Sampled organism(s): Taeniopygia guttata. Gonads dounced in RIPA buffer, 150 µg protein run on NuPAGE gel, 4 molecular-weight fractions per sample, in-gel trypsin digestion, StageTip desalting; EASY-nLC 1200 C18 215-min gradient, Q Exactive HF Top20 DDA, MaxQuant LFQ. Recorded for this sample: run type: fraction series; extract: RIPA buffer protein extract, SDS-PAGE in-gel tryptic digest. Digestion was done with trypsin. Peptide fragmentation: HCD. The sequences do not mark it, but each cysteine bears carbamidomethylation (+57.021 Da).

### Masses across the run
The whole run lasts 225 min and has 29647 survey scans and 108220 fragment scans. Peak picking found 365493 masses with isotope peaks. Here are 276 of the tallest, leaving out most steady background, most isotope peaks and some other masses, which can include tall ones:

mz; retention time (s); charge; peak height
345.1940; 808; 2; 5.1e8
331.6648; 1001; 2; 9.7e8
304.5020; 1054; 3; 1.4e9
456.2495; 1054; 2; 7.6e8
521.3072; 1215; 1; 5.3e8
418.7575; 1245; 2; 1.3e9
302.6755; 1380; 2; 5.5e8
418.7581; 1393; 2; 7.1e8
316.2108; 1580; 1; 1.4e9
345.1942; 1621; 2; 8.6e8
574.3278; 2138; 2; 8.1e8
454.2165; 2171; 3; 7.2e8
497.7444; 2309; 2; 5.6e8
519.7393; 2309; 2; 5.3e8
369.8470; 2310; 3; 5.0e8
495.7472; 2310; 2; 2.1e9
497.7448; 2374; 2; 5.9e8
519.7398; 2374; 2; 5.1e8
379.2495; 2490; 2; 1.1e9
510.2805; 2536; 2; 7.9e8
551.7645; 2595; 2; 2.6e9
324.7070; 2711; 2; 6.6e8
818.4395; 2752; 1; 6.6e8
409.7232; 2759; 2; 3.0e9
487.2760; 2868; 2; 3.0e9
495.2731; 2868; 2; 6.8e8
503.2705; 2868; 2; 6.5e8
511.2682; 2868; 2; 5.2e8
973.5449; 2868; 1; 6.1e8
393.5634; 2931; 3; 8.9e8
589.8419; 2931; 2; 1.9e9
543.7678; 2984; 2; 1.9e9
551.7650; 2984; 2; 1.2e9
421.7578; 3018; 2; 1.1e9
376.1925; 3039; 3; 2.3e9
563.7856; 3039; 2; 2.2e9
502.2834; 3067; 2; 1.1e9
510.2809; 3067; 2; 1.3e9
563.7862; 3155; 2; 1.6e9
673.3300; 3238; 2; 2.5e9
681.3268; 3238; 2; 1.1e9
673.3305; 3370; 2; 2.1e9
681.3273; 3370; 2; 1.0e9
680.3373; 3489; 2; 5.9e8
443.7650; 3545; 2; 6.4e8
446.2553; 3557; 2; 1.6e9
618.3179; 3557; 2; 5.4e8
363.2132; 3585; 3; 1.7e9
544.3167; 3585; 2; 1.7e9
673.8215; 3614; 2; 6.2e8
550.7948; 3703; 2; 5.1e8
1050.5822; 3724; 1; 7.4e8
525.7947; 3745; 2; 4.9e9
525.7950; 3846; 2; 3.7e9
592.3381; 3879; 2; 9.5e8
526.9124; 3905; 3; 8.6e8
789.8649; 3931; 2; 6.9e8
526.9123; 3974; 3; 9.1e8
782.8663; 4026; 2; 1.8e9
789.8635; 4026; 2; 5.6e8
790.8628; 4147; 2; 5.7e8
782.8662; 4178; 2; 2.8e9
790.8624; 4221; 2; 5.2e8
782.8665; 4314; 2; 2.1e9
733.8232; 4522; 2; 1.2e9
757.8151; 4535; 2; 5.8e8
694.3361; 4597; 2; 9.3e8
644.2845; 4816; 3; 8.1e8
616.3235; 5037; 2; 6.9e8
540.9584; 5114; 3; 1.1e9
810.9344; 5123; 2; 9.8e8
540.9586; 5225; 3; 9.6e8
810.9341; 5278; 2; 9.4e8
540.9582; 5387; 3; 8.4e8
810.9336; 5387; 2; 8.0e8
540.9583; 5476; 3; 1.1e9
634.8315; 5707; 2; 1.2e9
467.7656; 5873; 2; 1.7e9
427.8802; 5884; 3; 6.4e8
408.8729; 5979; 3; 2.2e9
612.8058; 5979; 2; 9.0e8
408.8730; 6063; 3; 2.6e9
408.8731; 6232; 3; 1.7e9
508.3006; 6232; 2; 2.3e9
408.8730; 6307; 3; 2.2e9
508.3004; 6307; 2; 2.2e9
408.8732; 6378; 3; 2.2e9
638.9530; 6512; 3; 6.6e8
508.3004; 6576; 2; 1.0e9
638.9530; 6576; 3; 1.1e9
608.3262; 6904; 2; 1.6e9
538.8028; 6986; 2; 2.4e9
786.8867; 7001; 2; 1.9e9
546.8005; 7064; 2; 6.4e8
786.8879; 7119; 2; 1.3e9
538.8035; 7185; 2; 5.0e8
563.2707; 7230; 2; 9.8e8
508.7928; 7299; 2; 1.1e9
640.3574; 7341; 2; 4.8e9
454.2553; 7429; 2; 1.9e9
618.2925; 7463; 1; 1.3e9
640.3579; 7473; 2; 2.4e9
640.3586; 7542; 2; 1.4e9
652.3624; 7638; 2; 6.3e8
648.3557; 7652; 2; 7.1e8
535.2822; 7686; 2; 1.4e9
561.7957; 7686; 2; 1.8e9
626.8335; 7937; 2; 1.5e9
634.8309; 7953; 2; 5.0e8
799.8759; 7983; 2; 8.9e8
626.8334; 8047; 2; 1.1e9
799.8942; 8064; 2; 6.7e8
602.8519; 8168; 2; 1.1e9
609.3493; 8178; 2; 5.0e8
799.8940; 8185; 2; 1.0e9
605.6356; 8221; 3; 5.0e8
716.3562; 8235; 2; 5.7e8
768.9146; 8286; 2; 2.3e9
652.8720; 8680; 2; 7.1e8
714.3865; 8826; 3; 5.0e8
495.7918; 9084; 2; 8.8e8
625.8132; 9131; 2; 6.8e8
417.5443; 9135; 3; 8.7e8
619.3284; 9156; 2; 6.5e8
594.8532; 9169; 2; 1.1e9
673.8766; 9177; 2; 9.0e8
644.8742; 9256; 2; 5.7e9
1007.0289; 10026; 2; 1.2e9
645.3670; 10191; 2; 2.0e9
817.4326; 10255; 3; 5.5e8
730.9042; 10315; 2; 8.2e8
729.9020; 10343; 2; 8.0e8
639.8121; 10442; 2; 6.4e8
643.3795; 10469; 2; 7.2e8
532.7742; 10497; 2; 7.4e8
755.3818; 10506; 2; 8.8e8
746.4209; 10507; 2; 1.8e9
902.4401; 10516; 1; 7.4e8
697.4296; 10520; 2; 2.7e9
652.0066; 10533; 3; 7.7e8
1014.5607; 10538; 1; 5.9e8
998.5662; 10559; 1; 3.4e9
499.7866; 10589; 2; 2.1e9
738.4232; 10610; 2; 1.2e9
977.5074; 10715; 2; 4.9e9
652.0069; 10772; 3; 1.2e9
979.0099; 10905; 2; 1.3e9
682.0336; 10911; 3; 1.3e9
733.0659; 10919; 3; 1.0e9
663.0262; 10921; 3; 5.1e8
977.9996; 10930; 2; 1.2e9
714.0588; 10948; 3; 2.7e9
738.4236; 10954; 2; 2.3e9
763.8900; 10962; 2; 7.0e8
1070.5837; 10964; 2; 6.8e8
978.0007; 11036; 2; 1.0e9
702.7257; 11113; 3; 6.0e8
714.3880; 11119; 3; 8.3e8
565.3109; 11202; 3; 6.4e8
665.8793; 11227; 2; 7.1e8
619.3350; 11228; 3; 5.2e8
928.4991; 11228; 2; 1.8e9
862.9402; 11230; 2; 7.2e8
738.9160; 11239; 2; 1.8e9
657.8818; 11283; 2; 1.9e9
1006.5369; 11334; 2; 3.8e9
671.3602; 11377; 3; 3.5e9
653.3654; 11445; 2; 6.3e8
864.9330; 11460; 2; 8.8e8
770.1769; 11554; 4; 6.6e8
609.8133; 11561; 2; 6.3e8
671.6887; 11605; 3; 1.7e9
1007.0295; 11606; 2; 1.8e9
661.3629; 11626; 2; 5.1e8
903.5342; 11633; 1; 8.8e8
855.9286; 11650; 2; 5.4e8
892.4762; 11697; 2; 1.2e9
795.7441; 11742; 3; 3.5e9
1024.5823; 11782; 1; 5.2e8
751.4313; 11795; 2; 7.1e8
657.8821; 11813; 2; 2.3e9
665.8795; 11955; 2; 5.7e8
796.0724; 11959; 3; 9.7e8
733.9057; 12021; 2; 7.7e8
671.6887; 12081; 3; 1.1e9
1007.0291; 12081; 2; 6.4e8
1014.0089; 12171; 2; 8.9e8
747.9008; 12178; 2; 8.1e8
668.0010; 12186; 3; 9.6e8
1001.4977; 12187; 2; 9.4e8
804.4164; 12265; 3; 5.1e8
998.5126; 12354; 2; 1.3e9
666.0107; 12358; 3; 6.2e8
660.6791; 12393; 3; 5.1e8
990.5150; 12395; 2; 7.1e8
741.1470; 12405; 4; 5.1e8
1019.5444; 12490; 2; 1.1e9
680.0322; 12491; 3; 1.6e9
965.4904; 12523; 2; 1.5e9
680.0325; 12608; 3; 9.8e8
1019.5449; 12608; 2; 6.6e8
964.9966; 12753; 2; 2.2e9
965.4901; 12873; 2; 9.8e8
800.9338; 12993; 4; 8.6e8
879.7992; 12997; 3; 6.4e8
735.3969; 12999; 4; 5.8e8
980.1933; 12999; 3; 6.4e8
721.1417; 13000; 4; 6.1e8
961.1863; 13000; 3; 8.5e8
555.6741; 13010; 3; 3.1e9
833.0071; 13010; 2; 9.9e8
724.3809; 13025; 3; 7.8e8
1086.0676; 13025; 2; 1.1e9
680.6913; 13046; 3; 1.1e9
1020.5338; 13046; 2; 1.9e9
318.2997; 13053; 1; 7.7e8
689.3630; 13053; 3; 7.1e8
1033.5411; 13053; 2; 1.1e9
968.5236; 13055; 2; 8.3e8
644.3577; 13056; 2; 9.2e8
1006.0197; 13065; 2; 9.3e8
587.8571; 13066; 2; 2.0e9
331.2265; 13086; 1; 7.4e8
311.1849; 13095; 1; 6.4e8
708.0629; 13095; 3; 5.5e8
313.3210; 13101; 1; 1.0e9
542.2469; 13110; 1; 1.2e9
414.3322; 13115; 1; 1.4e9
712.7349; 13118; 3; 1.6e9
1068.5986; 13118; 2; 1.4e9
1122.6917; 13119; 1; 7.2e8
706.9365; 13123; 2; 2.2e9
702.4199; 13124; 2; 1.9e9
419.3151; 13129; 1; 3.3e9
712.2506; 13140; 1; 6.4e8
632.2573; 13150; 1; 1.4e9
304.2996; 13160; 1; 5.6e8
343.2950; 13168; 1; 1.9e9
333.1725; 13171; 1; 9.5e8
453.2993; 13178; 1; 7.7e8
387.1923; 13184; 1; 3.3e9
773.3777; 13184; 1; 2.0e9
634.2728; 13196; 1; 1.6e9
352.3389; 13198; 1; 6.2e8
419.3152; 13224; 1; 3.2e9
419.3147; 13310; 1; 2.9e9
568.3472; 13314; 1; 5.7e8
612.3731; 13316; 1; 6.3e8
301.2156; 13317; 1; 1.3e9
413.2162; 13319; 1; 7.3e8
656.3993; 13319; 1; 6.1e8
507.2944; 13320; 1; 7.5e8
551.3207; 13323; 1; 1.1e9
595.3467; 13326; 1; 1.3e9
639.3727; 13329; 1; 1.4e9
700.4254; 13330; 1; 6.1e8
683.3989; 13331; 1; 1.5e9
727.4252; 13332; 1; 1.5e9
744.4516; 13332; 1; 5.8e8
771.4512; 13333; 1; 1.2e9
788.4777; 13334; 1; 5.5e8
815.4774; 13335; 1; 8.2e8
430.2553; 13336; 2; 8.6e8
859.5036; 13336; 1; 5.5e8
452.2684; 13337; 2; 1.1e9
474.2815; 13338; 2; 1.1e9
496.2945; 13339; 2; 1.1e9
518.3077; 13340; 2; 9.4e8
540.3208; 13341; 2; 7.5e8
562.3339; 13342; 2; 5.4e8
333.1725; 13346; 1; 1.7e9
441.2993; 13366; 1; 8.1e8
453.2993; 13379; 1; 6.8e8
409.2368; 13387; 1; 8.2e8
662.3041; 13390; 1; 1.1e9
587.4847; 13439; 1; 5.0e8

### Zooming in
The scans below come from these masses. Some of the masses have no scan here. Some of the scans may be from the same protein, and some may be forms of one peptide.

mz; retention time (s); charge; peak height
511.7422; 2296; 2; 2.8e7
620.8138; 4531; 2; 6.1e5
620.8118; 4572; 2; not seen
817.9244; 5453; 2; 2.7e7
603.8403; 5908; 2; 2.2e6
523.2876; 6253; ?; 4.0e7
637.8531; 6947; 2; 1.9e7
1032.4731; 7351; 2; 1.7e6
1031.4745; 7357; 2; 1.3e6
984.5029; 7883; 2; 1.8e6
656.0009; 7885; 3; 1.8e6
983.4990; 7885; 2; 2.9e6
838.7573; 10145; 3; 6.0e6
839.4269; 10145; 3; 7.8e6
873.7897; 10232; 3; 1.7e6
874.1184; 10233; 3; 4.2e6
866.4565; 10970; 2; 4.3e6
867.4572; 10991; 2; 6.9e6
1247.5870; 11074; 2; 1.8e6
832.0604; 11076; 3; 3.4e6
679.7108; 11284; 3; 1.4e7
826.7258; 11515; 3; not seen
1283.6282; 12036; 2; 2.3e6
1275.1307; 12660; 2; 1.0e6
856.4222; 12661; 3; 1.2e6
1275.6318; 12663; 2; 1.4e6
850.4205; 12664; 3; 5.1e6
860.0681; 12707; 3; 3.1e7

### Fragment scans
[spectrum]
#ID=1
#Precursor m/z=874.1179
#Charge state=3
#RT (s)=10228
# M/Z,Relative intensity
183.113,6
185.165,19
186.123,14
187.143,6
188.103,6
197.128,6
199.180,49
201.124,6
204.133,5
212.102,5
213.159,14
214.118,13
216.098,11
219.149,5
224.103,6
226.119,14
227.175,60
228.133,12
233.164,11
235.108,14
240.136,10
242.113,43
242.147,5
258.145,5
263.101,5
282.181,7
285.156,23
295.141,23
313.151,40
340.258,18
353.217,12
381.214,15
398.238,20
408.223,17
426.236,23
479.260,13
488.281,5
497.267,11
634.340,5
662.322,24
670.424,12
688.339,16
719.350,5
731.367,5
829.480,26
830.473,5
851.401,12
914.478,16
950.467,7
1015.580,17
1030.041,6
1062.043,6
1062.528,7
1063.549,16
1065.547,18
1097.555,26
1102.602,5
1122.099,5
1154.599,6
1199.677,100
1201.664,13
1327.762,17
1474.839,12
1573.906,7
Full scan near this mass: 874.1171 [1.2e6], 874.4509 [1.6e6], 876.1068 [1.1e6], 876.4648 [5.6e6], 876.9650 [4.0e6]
Assigned peaks: 1199.677 (y11), 242.113 (b3), 313.151 (b4), 1097.555 (y20^2), 295.141 (b4-H2O), 426.236 (b5), 285.156 (a4), 398.238 (a5), 408.223 (b5-H2O), 1015.580 (y9), 1327.762 (y12), 226.119 (int(GPA)), 214.118 (a3), 479.260 (b6-H2O), 851.401 (b17^2), 1474.839 (y13), 353.217 (int(PALA)), 670.424 (y6), 497.267 (b6), 282.181 (int(PAL)), 1573.906 (y14), 1062.043 (y19^2), 1030.041 (y19-CH4SO^2), 201.124 (int(IS)), 224.103 (b3-H2O), 183.113 (int(IS-H2O))
Call: SGPALACGNAM(ox)VFKPSPFTPISVVR isolated at M+1 (high, 85%)
From: Aldehyde dehydrogenase 9 family member A1 (ALDH9A1, H1A3Y9)

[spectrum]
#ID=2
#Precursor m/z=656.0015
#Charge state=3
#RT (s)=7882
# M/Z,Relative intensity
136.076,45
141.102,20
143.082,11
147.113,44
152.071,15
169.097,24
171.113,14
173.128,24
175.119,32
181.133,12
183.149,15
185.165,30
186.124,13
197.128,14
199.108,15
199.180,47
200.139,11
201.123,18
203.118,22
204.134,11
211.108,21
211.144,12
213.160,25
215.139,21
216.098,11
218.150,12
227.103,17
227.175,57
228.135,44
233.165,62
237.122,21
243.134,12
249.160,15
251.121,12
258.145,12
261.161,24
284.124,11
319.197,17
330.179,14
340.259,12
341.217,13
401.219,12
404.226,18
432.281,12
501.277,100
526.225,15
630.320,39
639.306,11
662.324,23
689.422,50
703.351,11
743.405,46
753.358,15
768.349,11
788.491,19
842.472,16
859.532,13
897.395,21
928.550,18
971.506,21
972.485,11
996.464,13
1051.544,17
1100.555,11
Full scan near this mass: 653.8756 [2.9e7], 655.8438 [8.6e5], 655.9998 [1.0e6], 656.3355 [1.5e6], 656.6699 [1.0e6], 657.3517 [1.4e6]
Assigned peaks: 501.277 (y5), 743.405 (y7), 228.135 (b2), 630.320 (y6), 175.119 (y1), 971.506 (y9), 211.108 (b2-NH3), 404.226 (y4), 842.472 (y8), 753.358 (b8), 526.225 (int(PADGGQ)), 1100.555 (y10), 284.124 (int(PAD)), 200.139 (a2)
Call: VQPADGGQLEEVLEPATGR (very high, 99%)
From: Aldehyde dehydrogenase 9 family member A1 (ALDH9A1, H1A3Y9)

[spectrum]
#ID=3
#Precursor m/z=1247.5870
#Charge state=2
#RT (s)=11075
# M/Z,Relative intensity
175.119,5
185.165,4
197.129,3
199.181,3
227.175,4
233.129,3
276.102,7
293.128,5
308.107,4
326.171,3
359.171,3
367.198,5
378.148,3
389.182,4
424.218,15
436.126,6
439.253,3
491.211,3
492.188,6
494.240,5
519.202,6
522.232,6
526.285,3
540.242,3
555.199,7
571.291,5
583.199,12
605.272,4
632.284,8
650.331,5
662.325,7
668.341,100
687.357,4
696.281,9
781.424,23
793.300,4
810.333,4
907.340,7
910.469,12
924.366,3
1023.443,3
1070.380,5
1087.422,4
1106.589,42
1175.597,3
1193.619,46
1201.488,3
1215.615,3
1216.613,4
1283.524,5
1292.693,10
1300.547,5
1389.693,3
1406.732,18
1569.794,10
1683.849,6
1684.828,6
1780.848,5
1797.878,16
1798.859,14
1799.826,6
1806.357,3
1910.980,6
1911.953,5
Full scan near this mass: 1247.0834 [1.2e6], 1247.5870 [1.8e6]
Assigned peaks: 668.341 (y6), 1193.619 (y11), 1106.589 (y10), 781.424 (y7), 1406.732 (y13), 1797.878 (y16), 424.218 (y4), 910.469 (y8), 583.199 (b5), 1292.693 (y12), 1569.794 (y14), 696.281 (b6), 632.284 (b6-CH4SO), 907.340 (b8-NH3), 276.102 (b3), 1683.849 (y15), 1910.980 (y17), 522.232 (int(PFGGY)), 436.126 (b4), 519.202 (b5-CH4SO), 571.291 (y5), 1300.547 (b11), 367.198 (y3), 1780.848 (y16-NH3), 1283.524 (b11-NH3), 1087.422 (b9), 308.107 (int(CF)), 810.333 (b7), 793.300 (b7-NH3), 326.171 (int(PVE)), 1389.693 (y13-NH3), 1175.597 (y11-H2O), 359.171 (int(PFGG)), 197.129 (int(PV)), 924.366 (b8), 439.253 (int(PVEL)), 1201.488 (b10)
Call: AGM(ox)CFINNYNVSPVELPFGGYK isolated at M+1 (very high, 99%)
From: Aldehyde dehydrogenase 9 family member A1 (ALDH9A1, H1A3Y9)

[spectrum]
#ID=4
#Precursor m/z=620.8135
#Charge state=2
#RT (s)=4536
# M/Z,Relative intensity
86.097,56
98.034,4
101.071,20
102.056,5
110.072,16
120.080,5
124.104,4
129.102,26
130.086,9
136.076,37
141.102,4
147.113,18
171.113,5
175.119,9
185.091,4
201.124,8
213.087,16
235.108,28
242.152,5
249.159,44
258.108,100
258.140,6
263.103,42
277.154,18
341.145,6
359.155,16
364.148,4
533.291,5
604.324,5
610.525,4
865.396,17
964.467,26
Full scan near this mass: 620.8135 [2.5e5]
Assigned peaks: 86.097 (immonium L/I), 249.159 (a2), 136.076 (immonium Y), 964.467 (y8), 101.071 (immonium Q), 277.154 (b2), 865.396 (y7), 175.119 (y1), 604.324 (y5), 533.291 (y4)
Call: YIVTCAVMQR (high, 85%)
From: Dynein light chain Tctex-type 3 (DYNLT3, A0A674HR39)

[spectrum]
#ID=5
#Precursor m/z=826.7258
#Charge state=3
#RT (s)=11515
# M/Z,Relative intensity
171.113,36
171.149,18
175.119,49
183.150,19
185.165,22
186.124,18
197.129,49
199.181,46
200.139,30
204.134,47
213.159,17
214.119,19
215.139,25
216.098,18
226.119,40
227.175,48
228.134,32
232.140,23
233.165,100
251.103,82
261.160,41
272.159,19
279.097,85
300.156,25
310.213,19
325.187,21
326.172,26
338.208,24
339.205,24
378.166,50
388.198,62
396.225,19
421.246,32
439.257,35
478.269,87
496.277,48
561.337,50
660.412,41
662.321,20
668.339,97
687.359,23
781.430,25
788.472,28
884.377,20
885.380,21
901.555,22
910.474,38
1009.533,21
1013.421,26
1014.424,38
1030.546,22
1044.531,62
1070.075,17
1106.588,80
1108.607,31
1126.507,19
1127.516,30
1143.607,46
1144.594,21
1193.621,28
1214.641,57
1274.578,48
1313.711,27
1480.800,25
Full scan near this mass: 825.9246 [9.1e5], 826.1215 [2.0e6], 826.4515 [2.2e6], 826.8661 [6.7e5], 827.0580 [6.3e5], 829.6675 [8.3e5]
Assigned peaks: 668.339 (y6), 1106.588 (y10), 910.474 (y8), 1193.621 (y11), 781.430 (y7), 1009.533 (y9)
Call: AGMCFINNYNVSPVELPFGGYK isolated at M+1 (moderate, 75%); else AGMCFINNYN(deam)VSPVELPFGGYK (very low, 5%)
Either deamidation, or the instrument picked a heavier isotope.
From: Aldehyde dehydrogenase 9 family member A1 (ALDH9A1, H1A3Y9), if the peptide is right

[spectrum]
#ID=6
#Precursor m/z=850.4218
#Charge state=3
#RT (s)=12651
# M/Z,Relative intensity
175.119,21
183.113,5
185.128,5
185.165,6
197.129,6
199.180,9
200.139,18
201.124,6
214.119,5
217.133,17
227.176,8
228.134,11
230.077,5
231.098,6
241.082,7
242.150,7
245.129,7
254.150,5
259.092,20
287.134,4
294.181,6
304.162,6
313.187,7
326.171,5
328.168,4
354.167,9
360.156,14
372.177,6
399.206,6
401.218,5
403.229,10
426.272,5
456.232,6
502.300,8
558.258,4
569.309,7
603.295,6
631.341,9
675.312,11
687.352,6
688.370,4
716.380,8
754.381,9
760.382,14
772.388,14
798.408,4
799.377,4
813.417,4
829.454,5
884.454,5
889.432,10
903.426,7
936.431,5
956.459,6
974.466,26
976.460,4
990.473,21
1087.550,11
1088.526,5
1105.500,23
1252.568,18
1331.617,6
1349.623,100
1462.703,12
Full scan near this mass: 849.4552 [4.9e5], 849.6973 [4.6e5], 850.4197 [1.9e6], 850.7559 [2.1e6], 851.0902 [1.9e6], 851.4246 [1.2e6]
Assigned peaks: 1349.623 (y11), 974.466 (b9), 1105.500 (y9), 990.473 (y8), 175.119 (y1), 259.092 (b2), 1252.568 (y10), 217.133 (int(PF-CO)), 760.382 (y6), 772.388 (b7), 360.156 (int(PFD)), 1462.703 (y12), 675.312 (y11^2), 1087.550 (b10), 889.432 (y7), 403.229 (y3), 199.180 (int(IL-CO)), 754.381 (b7-H2O), 631.341 (y5), 354.167 (b3-H2O), 227.176 (int(IL)), 502.300 (y4), 245.129 (int(PF)), 903.426 (b8), 241.082 (b2-H2O), 197.129 (int(PV)), 372.177 (b3), 231.098 (a2), 1331.617 (y11-H2O), 956.459 (b9-H2O), 304.162 (y2), 399.206 (int(PVMA)), 185.128 (int(AI)), 254.150 (int(GPV)), 401.218 (int(FGPV)), 558.258 (b5-H2O), 287.134 (y2-NH3), 328.168 (int(PVM))
Call: EEIFGPVMAILPFDTEEEVVER (very high, 99%)
From: Aldehyde dehydrogenase 9 family member A1 (ALDH9A1, H1A3Y9)

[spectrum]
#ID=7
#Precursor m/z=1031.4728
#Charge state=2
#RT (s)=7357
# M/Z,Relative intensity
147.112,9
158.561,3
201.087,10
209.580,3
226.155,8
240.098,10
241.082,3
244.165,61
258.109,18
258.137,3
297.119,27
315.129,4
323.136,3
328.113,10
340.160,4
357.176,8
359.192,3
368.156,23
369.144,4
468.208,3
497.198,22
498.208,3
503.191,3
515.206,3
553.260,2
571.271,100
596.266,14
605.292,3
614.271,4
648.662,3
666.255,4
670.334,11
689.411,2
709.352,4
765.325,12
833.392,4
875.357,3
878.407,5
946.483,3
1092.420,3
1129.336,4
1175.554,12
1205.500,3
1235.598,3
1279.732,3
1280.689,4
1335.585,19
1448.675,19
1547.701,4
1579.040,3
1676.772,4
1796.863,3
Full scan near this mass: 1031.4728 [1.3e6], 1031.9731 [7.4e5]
Assigned peaks: 571.271 (y5), 244.165 (y2), 297.119 (b3-H2O), 368.156 (b4-H2O), 497.198 (b5-H2O), 1335.585 (y12), 1448.675 (y13), 258.109 (b2), 596.266 (b6-H2O), 1175.554 (y11), 670.334 (y6), 240.098 (b2-H2O), 201.087 (int(AE)), 328.113 (int(PDD)), 147.112 (y1), 357.176 (int(GAEV)), 226.155 (y2-H2O), 709.352 (b7-H2O), 614.271 (b6), 315.129 (b3), 833.392 (y7), 1676.772 (y15), 369.144 (b4-NH3), 515.206 (b5), 946.483 (y8), 241.082 (b2-NH3), 359.192 (y3), 553.260 (y5-H2O)
Call: EQGAEVLCGGDLYVPDDPK (very high, 99%)
From: Aldehyde dehydrogenase 9 family member A1 (ALDH9A1, H1A3Y9)

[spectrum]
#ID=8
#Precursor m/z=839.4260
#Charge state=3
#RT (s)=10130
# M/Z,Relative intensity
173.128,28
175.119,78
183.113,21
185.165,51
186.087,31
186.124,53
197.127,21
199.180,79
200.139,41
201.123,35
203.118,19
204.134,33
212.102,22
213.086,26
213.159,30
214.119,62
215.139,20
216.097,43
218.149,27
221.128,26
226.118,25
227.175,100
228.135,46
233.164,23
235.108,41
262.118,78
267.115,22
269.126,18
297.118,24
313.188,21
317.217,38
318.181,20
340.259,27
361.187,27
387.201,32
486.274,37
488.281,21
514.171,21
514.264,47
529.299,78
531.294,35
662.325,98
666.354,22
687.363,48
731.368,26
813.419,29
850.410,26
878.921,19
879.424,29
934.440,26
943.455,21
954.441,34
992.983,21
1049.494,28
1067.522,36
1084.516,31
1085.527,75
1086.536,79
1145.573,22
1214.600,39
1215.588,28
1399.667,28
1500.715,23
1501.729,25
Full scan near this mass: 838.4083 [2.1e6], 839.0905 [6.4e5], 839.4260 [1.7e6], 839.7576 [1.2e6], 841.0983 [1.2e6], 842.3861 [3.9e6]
Assigned peaks: 529.299 (y5), 514.264 (b5-NH3), 200.139 (y2-H2O), 1214.600 (y10), 317.217 (y3), 1067.522 (y9), 201.123 (y2-NH3), 531.294 (b5), 954.441 (y8), 186.087 (int(GGA)), 879.424 (y17^2 13C), 1399.667 (y12), 361.187 (int(FNV)), 218.149 (y2), 934.440 (y18-NH3^2), 850.410 (y16^2), 1501.729 (y13 13C), 1500.715 (y13), 666.354 (y6), 313.188 (int(NVV)), 318.181 (b3), 878.921 (y17^2)
Call: GLFNVVQGGAATGQFLCQHPDVAK isolated at M+2 (high, 85%); else GLFNVVQ(deam)GGAATGQFLCQHPDVAK isolated at M+1 (very low, 15%)
Either deamidation, or the instrument picked a heavier isotope.
From: Aldehyde dehydrogenase 9 family member A1 (ALDH9A1, H1A3Y9)

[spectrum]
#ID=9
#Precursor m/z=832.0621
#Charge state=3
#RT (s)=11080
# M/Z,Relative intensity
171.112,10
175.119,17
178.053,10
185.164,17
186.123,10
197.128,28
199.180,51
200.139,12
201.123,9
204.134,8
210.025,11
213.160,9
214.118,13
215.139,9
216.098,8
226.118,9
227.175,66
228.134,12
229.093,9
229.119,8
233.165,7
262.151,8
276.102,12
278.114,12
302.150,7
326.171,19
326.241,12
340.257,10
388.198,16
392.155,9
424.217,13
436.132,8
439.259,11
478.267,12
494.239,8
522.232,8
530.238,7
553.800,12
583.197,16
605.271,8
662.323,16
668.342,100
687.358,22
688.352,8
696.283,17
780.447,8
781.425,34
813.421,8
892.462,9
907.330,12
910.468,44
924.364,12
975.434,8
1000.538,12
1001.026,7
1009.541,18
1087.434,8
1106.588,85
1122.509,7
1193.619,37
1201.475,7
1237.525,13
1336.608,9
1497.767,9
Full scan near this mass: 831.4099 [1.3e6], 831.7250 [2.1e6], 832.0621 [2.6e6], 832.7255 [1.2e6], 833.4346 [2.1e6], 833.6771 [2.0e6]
Assigned peaks: 668.342 (y6), 1106.588 (y10), 910.468 (y8), 1193.619 (y11), 781.425 (y7), 197.128 (int(PV)), 326.171 (int(PVE)), 1009.541 (y9), 696.283 (b6), 583.197 (b5), 214.118 (int(NV)), 424.217 (y4), 228.134 (int(IN)), 924.364 (b8), 553.800 (y10^2), 278.114 (int(NY)), 200.139 (int(IN-CO)), 276.102 (b3), 186.123 (int(NV-CO)), 392.155 (int(NNY)), 229.093 (int(NN)), 201.123 (int(VE-CO)), 892.462 (y8-H2O), 522.232 (int(PFGGY)), 1087.434 (b9), 436.132 (b4), 229.119 (int(VE)), 302.150 (int(PFG)), 1201.475 (b10)
Call: AGM(ox)CFINNYNVSPVELPFGGYK isolated at M+1 (very high, 98%)
From: Aldehyde dehydrogenase 9 family member A1 (ALDH9A1, H1A3Y9)

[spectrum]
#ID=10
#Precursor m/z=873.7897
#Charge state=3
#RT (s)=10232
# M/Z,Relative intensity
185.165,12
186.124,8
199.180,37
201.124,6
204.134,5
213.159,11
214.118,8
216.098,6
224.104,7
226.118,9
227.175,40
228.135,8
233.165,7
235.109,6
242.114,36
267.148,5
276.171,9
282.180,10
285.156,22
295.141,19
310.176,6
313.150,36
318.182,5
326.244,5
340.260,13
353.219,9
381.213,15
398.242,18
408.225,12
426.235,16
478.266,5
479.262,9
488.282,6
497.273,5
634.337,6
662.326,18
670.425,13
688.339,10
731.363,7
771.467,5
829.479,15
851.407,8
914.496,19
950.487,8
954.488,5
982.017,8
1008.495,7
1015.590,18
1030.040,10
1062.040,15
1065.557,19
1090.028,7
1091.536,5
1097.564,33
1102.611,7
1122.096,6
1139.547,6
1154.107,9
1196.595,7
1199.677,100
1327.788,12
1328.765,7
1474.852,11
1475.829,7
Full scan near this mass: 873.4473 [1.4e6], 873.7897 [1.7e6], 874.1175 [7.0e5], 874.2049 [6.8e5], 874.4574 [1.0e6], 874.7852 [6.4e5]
Assigned peaks: 1199.677 (y11), 242.114 (b3), 313.150 (b4), 1097.564 (y20^2), 285.156 (a4), 1065.557 (y20-CH4SO^2), 295.141 (b4-H2O), 1015.590 (y9), 398.242 (a5), 426.235 (b5), 1062.040 (y19^2), 670.425 (y6), 408.225 (b5-H2O), 1327.788 (y12), 1474.852 (y13), 282.180 (int(PAL)), 1030.040 (y19-CH4SO^2), 276.171 (int(FK)), 226.118 (int(GPA)), 1154.107 (y21^2), 479.262 (b6-H2O), 353.219 (int(PALA)), 851.407 (b17^2), 982.017 (y18^2), 214.118 (a3), 224.104 (b3-H2O), 1102.611 (y10), 201.124 (int(IS)), 1122.096 (y21-CH4SO^2), 771.467 (y7), 497.273 (b6)
Call: SGPALACGNAM(ox)VFKPSPFTPISVVR (very high, 99%)
From: Aldehyde dehydrogenase 9 family member A1 (ALDH9A1, H1A3Y9)

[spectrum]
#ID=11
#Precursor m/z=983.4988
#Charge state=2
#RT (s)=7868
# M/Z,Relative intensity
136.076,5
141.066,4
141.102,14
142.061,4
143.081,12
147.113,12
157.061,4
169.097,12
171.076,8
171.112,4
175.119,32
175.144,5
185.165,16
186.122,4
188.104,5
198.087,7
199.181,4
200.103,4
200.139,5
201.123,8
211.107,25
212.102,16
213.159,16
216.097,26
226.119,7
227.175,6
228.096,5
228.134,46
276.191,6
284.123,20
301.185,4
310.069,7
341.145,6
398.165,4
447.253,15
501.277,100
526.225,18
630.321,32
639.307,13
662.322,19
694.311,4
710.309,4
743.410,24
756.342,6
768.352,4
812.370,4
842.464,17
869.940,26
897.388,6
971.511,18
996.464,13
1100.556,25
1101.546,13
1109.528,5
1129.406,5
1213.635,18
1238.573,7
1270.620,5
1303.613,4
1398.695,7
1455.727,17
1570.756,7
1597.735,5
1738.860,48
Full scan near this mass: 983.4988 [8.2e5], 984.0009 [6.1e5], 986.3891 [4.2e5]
The same neutral mass as scan 2, in a different charge state and at about the same time. Recurring here: scan 2's b2, y1, y5, y6, y7, y8, y9 and y10.
Assigned peaks: 501.277 (y5), 1738.860 (y17), 228.134 (b2), 630.321 (y6), 175.119 (y1), 869.940 (y17^2), 211.107 (b2-NH3), 1100.556 (y10), 743.410 (y7), 284.123 (int(PAD)), 526.225 (int(PADGGQ)), 1213.635 (y11), 971.511 (y9), 842.464 (y8), 1455.727 (y14), 213.159 (int(VL)), 185.165 (int(VL-CO)), 141.102 (int(PA-CO)), 169.097 (int(PA)), 1570.756 (y15), 226.119 (int(QP)), 1398.695 (y13), 341.145 (int(PADG)), 200.139 (a2), 398.165 (int(PADGG))
Call: VQPADGGQLEEVLEPATGR (very high, 99%)
From: Aldehyde dehydrogenase 9 family member A1 (ALDH9A1, H1A3Y9)

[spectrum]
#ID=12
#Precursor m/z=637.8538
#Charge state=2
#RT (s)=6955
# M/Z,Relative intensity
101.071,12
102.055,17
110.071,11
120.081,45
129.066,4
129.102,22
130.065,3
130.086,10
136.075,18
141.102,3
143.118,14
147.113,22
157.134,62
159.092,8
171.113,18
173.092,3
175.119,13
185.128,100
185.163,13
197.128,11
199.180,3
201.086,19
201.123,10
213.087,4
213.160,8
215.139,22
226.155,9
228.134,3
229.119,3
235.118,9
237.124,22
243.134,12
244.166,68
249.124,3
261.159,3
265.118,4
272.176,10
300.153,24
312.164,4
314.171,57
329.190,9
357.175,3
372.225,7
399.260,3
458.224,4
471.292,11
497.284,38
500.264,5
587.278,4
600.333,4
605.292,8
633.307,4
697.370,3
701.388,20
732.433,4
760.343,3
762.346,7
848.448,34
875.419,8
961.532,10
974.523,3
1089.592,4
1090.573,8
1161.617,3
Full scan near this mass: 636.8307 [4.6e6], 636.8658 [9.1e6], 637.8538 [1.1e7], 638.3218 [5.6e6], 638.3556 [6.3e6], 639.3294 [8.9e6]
Assigned peaks: 185.128 (b2), 244.166 (y2), 157.134 (a2), 314.171 (b3), 120.081 (immonium F), 848.448 (y8), 147.113 (y1), 129.102 (y1-H2O), 215.139 (int(EI-CO)), 701.388 (y7), 201.086 (int(AE)), 102.055 (immonium E), 101.071 (int(AG-CO)), 243.134 (int(EI)), 471.292 (y5), 197.128 (int(VP)), 961.532 (y9), 130.086 (y1-NH3), 226.155 (y2-H2O), 1090.573 (y10), 129.066 (int(AG)), 600.333 (y6), 173.092 (int(AE-CO)), 228.134 (int(AGV)), 1161.617 (y11), 357.175 (int(EAGV)), 249.124 (int(FT)), 261.159 (int(IF))
Call: LAEIFTEAGVPK (very high, 99%)
From: Aldehyde dehydrogenase 9 family member A1 (ALDH9A1, H1A3Y9)

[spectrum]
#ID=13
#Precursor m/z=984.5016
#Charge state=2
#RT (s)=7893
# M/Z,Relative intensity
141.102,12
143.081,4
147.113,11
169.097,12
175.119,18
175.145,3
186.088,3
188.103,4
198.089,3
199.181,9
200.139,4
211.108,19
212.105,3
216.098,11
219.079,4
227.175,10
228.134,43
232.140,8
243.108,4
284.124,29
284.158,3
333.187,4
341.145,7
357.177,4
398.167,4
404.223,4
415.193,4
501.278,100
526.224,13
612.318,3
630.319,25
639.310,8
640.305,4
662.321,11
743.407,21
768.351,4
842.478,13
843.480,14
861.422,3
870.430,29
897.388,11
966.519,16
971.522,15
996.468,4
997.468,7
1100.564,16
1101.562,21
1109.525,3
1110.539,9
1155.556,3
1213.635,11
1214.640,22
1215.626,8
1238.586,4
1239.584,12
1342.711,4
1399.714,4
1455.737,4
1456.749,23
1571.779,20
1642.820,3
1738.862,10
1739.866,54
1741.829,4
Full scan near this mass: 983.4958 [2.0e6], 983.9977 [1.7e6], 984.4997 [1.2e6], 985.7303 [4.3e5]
Assigned peaks: 501.278 (y5), 1739.866 (y17), 228.134 (b2), 870.430 (y17^2), 284.124 (int(PAD)), 630.319 (y6), 1456.749 (y14), 1214.640 (y11 13C), 1101.562 (y10 13C), 743.407 (y7), 1571.779 (y15), 211.108 (b2-NH3), 175.119 (y1), 1100.564 (y10), 971.522 (y9), 843.480 (y8 13C), 842.478 (y8), 141.102 (int(PA-CO)), 169.097 (int(PA)), 1213.635 (y11), 232.140 (y2), 997.468 (b10 13C), 341.145 (int(PADG)), 404.223 (y4), 200.139 (a2), 333.187 (y3), 1342.711 (y12), 996.468 (b10), 398.167 (int(PADGG)), 1399.714 (y13), 357.177 (int(GGQ(deam)L)), 861.422 (y17-H2O^2), 1642.820 (y16), 612.318 (y6-H2O)
Call: VQPADGGQ(deam)LEEVLEPATGR isolated at M+1 (moderate, 70%); else VQPADGGQLEEVLEPATGR isolated at M+2 (very low, 20%)
Either deamidation, or the instrument picked a heavier isotope.
From: Aldehyde dehydrogenase 9 family member A1 (ALDH9A1, H1A3Y9)

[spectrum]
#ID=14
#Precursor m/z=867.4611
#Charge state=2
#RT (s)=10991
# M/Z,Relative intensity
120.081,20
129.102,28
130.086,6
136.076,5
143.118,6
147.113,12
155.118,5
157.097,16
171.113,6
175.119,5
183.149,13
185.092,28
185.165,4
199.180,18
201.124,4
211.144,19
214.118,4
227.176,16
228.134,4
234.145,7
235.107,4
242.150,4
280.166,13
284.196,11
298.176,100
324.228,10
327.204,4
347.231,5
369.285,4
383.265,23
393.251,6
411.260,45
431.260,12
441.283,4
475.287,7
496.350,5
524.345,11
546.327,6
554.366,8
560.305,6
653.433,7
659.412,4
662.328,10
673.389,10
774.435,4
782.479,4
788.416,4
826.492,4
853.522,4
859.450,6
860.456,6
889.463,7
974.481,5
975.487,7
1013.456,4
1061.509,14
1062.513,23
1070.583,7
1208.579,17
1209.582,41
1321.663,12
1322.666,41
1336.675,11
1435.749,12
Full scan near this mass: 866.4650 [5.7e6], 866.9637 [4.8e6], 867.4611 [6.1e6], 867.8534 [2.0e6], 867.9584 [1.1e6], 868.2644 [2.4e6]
Assigned peaks: 298.176 (b3), 411.260 (b4), 1209.582 (y11 13C), 1322.666 (y12 13C), 185.092 (b2), 129.102 (y1-H2O), 383.265 (a4), 1062.513 (y10 13C), 120.081 (immonium F), 211.144 (int(PL)), 199.180 (int(LI-CO)), 1208.579 (y11), 157.097 (a2), 227.176 (int(LI)), 1061.509 (y10), 183.149 (int(PL-CO)), 280.166 (b3-H2O), 1321.663 (y12), 431.260 (y4), 147.113 (y1), 524.345 (b5), 324.228 (int(PLI)), 673.389 (y6), 975.487 (y9 13C), 171.113 (int(AV)), 860.456 (y8 13C), 143.118 (int(AV-CO)), 560.305 (y5), 130.086 (y1-NH3), 859.450 (y8), 393.251 (b4-H2O), 974.481 (y9), 496.350 (a5), 235.107 (int(FS)), 788.416 (y7)
Call: SPLIIFSDADLENAVK isolated at M+2 (very high, 99%)
From: Aldehyde dehydrogenase 9 family member A1 (ALDH9A1, H1A3Y9)

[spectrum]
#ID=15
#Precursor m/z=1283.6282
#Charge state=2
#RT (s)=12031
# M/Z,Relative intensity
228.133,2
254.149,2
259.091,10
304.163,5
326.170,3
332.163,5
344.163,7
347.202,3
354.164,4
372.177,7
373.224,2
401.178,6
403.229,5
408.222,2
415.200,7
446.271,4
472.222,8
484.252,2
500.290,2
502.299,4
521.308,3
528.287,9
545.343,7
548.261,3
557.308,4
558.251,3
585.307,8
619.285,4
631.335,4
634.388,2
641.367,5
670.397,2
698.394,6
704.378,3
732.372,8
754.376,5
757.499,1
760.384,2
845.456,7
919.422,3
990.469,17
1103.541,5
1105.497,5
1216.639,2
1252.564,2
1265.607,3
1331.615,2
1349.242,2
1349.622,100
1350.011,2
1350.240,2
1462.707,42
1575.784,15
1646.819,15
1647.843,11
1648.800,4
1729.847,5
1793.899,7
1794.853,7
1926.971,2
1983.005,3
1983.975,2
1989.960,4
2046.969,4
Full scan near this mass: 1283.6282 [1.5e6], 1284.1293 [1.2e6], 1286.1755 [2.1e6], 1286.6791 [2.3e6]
Assigned peaks: 1349.622 (y11), 1462.707 (y12), 990.469 (b9), 1646.819 (y14), 1575.784 (b14), 259.091 (b2), 528.287 (int(PVM(ox)AI)), 415.200 (int(PVM(ox)A)), 344.163 (int(PVM(ox))), 372.177 (b3), 1103.541 (b10), 1105.497 (y9), 403.229 (y3), 304.163 (y2), 332.163 (int(M(ox)AI)), 641.367 (int(PVM(ox)AIL)), 754.376 (b7-H2O), 1989.960 (y17), 631.335 (y5), 354.164 (b3-H2O), 502.299 (y4), 2046.969 (y18), 919.422 (b8), 1983.005 (y18-CH4SO), 558.251 (b5-H2O), 1216.639 (b11), 1252.564 (y10), 1331.615 (y11-H2O), 254.149 (int(GPV)), 760.384 (y6)
Call: EEIFGPVM(ox)AILPFDTEEEVVER isolated at M+1 (very high, 99%)
From: Aldehyde dehydrogenase 9 family member A1 (ALDH9A1, H1A3Y9)

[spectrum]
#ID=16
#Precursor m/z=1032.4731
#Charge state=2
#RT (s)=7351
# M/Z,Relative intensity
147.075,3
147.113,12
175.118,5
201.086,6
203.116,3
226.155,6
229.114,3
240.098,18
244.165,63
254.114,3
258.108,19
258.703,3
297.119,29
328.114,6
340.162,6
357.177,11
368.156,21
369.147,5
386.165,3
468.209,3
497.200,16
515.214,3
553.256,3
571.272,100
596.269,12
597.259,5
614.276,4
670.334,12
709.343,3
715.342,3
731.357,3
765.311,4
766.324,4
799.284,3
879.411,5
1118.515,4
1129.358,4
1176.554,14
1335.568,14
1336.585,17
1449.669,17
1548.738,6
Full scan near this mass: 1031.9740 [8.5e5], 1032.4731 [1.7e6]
Assigned peaks: 571.272 (y5), 244.165 (y2), 297.119 (b3-H2O), 368.156 (b4-H2O), 258.108 (b2), 240.098 (b2-H2O), 497.200 (b5-H2O), 1335.568 (y12), 147.113 (y1), 670.334 (y6), 596.269 (b6-H2O), 357.177 (int(GAEV)), 201.086 (int(AE)), 328.114 (int(PDD)), 226.155 (y2-H2O), 597.259 (b6-NH3), 614.276 (b6), 386.165 (b4), 553.256 (y5-H2O), 709.343 (b7-H2O), 515.214 (b5)
Call: EQGAEVLCGGDLYVPDDPK isolated at M+2 (very high, 99%)
From: Aldehyde dehydrogenase 9 family member A1 (ALDH9A1, H1A3Y9)

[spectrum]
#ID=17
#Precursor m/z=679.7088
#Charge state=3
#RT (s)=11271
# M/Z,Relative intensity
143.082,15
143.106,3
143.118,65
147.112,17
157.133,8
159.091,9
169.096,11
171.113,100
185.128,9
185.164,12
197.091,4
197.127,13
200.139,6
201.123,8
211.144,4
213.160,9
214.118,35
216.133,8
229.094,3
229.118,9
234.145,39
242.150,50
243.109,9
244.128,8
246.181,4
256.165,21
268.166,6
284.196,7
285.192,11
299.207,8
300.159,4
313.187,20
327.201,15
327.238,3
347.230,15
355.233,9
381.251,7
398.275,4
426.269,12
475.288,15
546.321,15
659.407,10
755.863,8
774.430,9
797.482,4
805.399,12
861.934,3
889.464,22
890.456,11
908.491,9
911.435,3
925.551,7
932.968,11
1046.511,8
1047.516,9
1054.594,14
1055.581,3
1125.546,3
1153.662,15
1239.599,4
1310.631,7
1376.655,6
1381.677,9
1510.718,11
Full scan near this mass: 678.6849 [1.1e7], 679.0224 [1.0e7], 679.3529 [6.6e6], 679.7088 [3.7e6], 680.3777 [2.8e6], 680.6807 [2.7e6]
Assigned peaks: 214.118 (b2), 147.112 (y1), 1153.662 (y10), 1054.594 (y9), 159.091 (immonium W), 925.551 (y8), 1310.631 (b12-NH3), 797.482 (y7), 197.091 (b2-NH3), 246.181 (y2)
Call: VNQWTAAIVEQSLTHLVK (high, 90%)
From: Dynein light chain Tctex-type 3 (DYNLT3, A0A674HR39)

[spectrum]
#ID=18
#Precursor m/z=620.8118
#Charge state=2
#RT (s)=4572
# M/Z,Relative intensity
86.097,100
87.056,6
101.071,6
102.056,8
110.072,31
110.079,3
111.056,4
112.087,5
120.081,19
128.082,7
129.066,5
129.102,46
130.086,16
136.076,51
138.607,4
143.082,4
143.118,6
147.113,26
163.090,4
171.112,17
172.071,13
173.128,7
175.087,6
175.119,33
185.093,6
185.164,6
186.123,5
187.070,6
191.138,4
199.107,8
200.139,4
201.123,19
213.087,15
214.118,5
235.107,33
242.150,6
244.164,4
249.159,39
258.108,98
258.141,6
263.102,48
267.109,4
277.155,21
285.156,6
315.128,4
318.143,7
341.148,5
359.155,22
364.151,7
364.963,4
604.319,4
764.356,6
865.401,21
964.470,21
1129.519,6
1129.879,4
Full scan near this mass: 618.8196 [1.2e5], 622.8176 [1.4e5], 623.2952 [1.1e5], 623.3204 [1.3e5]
The same precursor as scan 4. Recurring here: that scan's b2, y1, y5, y7 and y8.
Assigned peaks: 86.097 (immonium L/I), 136.076 (immonium Y), 249.159 (a2), 175.119 (y1), 277.155 (b2), 865.401 (y7), 964.470 (y8), 764.356 (y6), 101.071 (immonium Q), 112.087 (immonium R-NH3), 604.319 (y5)
Call: YIVTCAVMQR (moderate, 75%)
From: Dynein light chain Tctex-type 3 (DYNLT3, A0A674HR39), if the peptide is right

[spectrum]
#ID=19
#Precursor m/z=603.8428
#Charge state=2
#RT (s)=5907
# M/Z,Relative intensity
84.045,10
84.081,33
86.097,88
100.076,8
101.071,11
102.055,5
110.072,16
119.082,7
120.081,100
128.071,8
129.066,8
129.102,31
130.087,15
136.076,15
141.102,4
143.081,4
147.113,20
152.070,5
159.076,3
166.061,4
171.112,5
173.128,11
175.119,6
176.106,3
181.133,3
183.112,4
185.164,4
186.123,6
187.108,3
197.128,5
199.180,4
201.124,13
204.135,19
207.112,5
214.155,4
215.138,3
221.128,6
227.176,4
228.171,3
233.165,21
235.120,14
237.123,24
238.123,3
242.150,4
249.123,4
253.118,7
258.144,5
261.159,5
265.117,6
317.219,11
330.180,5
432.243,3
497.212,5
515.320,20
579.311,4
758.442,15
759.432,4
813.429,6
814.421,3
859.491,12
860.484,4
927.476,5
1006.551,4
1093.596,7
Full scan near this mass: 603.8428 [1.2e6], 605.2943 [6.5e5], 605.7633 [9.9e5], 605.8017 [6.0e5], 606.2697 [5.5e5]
Assigned peaks: 120.081 (immonium F), 86.097 (immonium L/I), 84.081 (immonium K-NH3), 129.102 (y1-H2O), 515.320 (y5), 147.113 (y1), 758.442 (y8), 130.087 (y1-NH3), 201.124 (b2), 859.491 (y9), 317.219 (y3), 173.128 (a2), 1093.596 (y11), 221.128 (int(FT-CO)), 197.128 (int(VP)), 171.112 (int(GI)), 330.180 (b3-H2O), 249.123 (int(FT)), 183.112 (b2-H2O), 1006.551 (y10), 159.076 (int(TG)), 187.108 (int(SV))
Call: ISFTGSVPTGIK (high, 95%)
From: Aldehyde dehydrogenase 9 family member A1 (ALDH9A1, H1A3Y9)

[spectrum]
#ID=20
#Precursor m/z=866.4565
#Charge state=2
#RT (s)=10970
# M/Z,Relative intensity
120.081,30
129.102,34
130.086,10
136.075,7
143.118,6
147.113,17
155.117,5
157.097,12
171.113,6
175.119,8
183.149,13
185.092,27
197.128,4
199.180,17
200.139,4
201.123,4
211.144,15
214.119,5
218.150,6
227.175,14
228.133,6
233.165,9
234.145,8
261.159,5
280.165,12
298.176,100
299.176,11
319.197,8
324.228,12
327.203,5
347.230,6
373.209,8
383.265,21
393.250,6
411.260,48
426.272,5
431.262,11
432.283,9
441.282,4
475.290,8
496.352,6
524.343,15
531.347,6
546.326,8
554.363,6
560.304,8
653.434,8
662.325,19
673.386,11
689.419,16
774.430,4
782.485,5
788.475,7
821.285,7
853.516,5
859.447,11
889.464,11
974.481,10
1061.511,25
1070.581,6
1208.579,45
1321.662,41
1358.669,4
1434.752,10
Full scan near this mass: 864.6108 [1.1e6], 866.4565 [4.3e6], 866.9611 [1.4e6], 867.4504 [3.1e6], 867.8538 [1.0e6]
Assigned peaks: 298.176 (b3), 411.260 (b4), 1208.579 (y11), 1321.662 (y12), 129.102 (y1-H2O), 120.081 (immonium F), 185.092 (b2), 1061.511 (y10), 383.265 (a4), 199.180 (int(LI-CO)), 147.113 (y1), 211.144 (int(PL)), 524.343 (b5), 227.175 (int(LI)), 183.149 (int(PL-CO)), 157.097 (a2), 324.228 (int(PLI)), 280.165 (b3-H2O), 431.262 (y4), 673.386 (y6), 859.447 (y8), 974.481 (y9), 130.086 (y1-NH3), 1434.752 (y13), 233.165 (int(IF-CO)), 560.304 (y5), 496.352 (a5), 171.113 (int(AV)), 143.118 (int(AV-CO)), 393.250 (b4-H2O), 261.159 (int(IF))
Call: SPLIIFSDADLENAVK (high, 85%)
From: Aldehyde dehydrogenase 9 family member A1 (ALDH9A1, H1A3Y9)

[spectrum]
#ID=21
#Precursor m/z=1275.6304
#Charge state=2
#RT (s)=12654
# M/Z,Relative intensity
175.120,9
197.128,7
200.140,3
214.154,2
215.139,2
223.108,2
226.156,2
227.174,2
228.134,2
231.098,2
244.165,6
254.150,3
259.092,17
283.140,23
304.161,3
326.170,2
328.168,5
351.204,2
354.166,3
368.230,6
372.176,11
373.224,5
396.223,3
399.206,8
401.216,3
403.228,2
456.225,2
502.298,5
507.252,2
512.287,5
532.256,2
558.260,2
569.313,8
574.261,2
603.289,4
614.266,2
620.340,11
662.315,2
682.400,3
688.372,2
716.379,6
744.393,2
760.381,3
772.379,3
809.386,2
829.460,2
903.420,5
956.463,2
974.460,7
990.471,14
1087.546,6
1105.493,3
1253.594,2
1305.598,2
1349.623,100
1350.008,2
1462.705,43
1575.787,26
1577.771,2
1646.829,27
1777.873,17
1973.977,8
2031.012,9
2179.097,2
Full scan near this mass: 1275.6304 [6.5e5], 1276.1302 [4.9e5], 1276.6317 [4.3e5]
Assigned peaks: 1349.623 (y11), 1462.705 (y12), 1646.829 (y14), 1575.787 (y13), 259.092 (b2), 1777.873 (y15), 990.471 (y8), 372.176 (b3), 175.120 (y1), 2031.012 (y18), 1973.977 (y17), 399.206 (int(PVMA)), 197.128 (int(PV)), 974.460 (b9), 1087.546 (b10), 903.420 (b8), 512.287 (int(PVMAI)), 502.298 (y4), 328.168 (int(PVM)), 254.150 (int(GPV)), 354.166 (b3-H2O), 760.381 (y6), 772.379 (b7), 304.161 (y2), 1105.493 (y9), 401.216 (int(FGPV)), 231.098 (a2), 558.260 (b5-H2O), 227.174 (int(IL)), 403.228 (y3), 956.463 (b9-H2O), 744.393 (a7)
Call: EEIFGPVMAILPFDTEEEVVER isolated at M+1 (very high, 99%)
From: Aldehyde dehydrogenase 9 family member A1 (ALDH9A1, H1A3Y9)

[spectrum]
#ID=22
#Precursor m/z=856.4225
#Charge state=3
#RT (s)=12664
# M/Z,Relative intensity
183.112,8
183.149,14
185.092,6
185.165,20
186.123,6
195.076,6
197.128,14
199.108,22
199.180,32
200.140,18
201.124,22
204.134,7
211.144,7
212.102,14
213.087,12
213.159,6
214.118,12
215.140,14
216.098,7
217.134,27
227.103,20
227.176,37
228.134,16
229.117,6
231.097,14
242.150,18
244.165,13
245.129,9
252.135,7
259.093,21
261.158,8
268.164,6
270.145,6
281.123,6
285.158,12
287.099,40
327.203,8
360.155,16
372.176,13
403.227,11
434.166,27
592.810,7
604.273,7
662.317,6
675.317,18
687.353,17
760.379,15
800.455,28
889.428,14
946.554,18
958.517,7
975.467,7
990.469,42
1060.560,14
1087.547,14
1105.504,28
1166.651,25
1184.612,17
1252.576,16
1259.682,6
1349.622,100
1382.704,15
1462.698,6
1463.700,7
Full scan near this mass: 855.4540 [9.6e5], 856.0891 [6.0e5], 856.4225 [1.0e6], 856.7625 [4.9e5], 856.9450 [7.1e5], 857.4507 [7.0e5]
Assigned peaks: 1349.622 (y11), 990.469 (b9), 1105.504 (y9), 259.093 (b2), 675.317 (y11^2), 360.155 (int(PFD)), 1252.576 (y10), 760.379 (y6), 231.097 (a2), 889.428 (y7), 372.176 (b3), 403.227 (y3), 1463.700 (y12 13C), 1462.698 (y12)
Call: EEIFGPVM(ox)AILPFDTEEEVVER isolated at M+2 (high, 85%)
From: Aldehyde dehydrogenase 9 family member A1 (ALDH9A1, H1A3Y9)

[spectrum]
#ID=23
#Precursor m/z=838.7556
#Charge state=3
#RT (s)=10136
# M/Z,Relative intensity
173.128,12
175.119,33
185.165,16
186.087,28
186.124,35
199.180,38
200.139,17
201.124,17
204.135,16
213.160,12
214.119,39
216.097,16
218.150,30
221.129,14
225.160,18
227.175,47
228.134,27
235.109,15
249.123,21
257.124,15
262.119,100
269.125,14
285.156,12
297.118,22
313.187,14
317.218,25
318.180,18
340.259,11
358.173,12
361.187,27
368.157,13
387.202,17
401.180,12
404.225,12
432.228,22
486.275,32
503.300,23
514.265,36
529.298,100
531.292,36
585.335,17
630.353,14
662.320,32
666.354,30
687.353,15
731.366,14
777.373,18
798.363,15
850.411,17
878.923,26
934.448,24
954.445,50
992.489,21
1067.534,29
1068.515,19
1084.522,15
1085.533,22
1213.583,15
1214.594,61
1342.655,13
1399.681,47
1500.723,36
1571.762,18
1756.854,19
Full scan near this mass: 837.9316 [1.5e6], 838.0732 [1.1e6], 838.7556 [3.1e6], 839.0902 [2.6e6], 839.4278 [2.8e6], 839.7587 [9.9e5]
Assigned peaks: 529.298 (y5), 262.119 (int(FN)), 1214.594 (y10), 954.445 (y8), 1399.681 (y12), 214.119 (int(NV)), 531.292 (b5), 514.265 (b5-NH3), 1500.723 (y13), 186.124 (int(NV-CO)), 218.150 (y2), 666.354 (y6), 1067.534 (y9), 186.087 (int(QG)), 361.187 (int(FNV)), 228.134 (int(VQ)), 878.923 (y17^2), 317.218 (y3), 934.448 (y18-NH3^2), 503.300 (a5), 432.228 (b4), 992.489 (y19^2), 1756.854 (y17), 1571.762 (y14), 318.180 (b3), 777.373 (y14-H2O^2), 201.124 (y2-NH3), 850.411 (y16^2), 200.139 (y2-H2O), 257.124 (int(GGAA)), 630.353 (b6), 313.187 (int(NVV)), 1342.655 (y11), 285.156 (int(VQG)), 404.225 (a4), 358.173 (int(ATGQ))
Call: GLFNVVQGGAATGQFLCQHPDVAK (very high, 99%)
From: Aldehyde dehydrogenase 9 family member A1 (ALDH9A1, H1A3Y9)

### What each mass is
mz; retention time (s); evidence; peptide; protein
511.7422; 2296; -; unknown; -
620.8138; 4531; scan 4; YIVTCAVMQR; DYNLT3
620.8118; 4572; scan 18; YIVTCAVMQR (uncertain); DYNLT3, if the peptide is right
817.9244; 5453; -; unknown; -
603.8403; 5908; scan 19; ISFTGSVPTGIK; ALDH9A1
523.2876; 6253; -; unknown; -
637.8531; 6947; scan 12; LAEIFTEAGVPK; ALDH9A1
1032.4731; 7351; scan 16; EQGAEVLCGGDLYVPDDPK isolated at M+2; ALDH9A1
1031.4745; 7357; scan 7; EQGAEVLCGGDLYVPDDPK; ALDH9A1
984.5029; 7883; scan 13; VQPADGGQ(deam)LEEVLEPATGR isolated at M+1 (uncertain); ALDH9A1
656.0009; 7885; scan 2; VQPADGGQLEEVLEPATGR; ALDH9A1
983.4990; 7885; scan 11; VQPADGGQLEEVLEPATGR; ALDH9A1
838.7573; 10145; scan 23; GLFNVVQGGAATGQFLCQHPDVAK; ALDH9A1
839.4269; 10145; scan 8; GLFNVVQGGAATGQFLCQHPDVAK isolated at M+2; ALDH9A1
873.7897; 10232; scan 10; SGPALACGNAM(ox)VFKPSPFTPISVVR; ALDH9A1
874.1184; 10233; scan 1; SGPALACGNAM(ox)VFKPSPFTPISVVR isolated at M+1; ALDH9A1
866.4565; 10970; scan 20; SPLIIFSDADLENAVK; ALDH9A1
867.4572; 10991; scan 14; SPLIIFSDADLENAVK isolated at M+2; ALDH9A1
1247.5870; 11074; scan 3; AGM(ox)CFINNYNVSPVELPFGGYK isolated at M+1; ALDH9A1
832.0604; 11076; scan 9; AGM(ox)CFINNYNVSPVELPFGGYK isolated at M+1; ALDH9A1
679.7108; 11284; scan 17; VNQWTAAIVEQSLTHLVK; DYNLT3
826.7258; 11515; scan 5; AGMCFINNYNVSPVELPFGGYK isolated at M+1 (uncertain); ALDH9A1, if the peptide is right
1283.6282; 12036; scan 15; EEIFGPVM(ox)AILPFDTEEEVVER isolated at M+1; ALDH9A1
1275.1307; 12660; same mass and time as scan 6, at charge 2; EEIFGPVMAILPFDTEEEVVER; ALDH9A1
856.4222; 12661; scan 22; EEIFGPVM(ox)AILPFDTEEEVVER isolated at M+2; ALDH9A1
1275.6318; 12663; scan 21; EEIFGPVMAILPFDTEEEVVER isolated at M+1; ALDH9A1
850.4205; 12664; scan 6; EEIFGPVMAILPFDTEEEVVER; ALDH9A1
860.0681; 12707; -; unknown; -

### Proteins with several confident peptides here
- Scans 1, 2, 3, 6, 7, 8, 9, 10, 11, 12, 13, 14, 15, 16, 19, 20, 21, 22 and 23: 9 peptides of Aldehyde dehydrogenase 9 family member A1 (ALDH9A1, H1A3Y9). These scans cover residues 47-65, 194-266, 286-301, 375-393, 417-438 and 467-488 of its 503 residues. Scan 5 may belong here too.
- Scans 4 and 17: 2 peptides of Dynein light chain Tctex-type 3 (DYNLT3, A0A674HR39). These scans cover residues 40-57 and 64-73 of its 112 residues. Scan 18 may belong here too.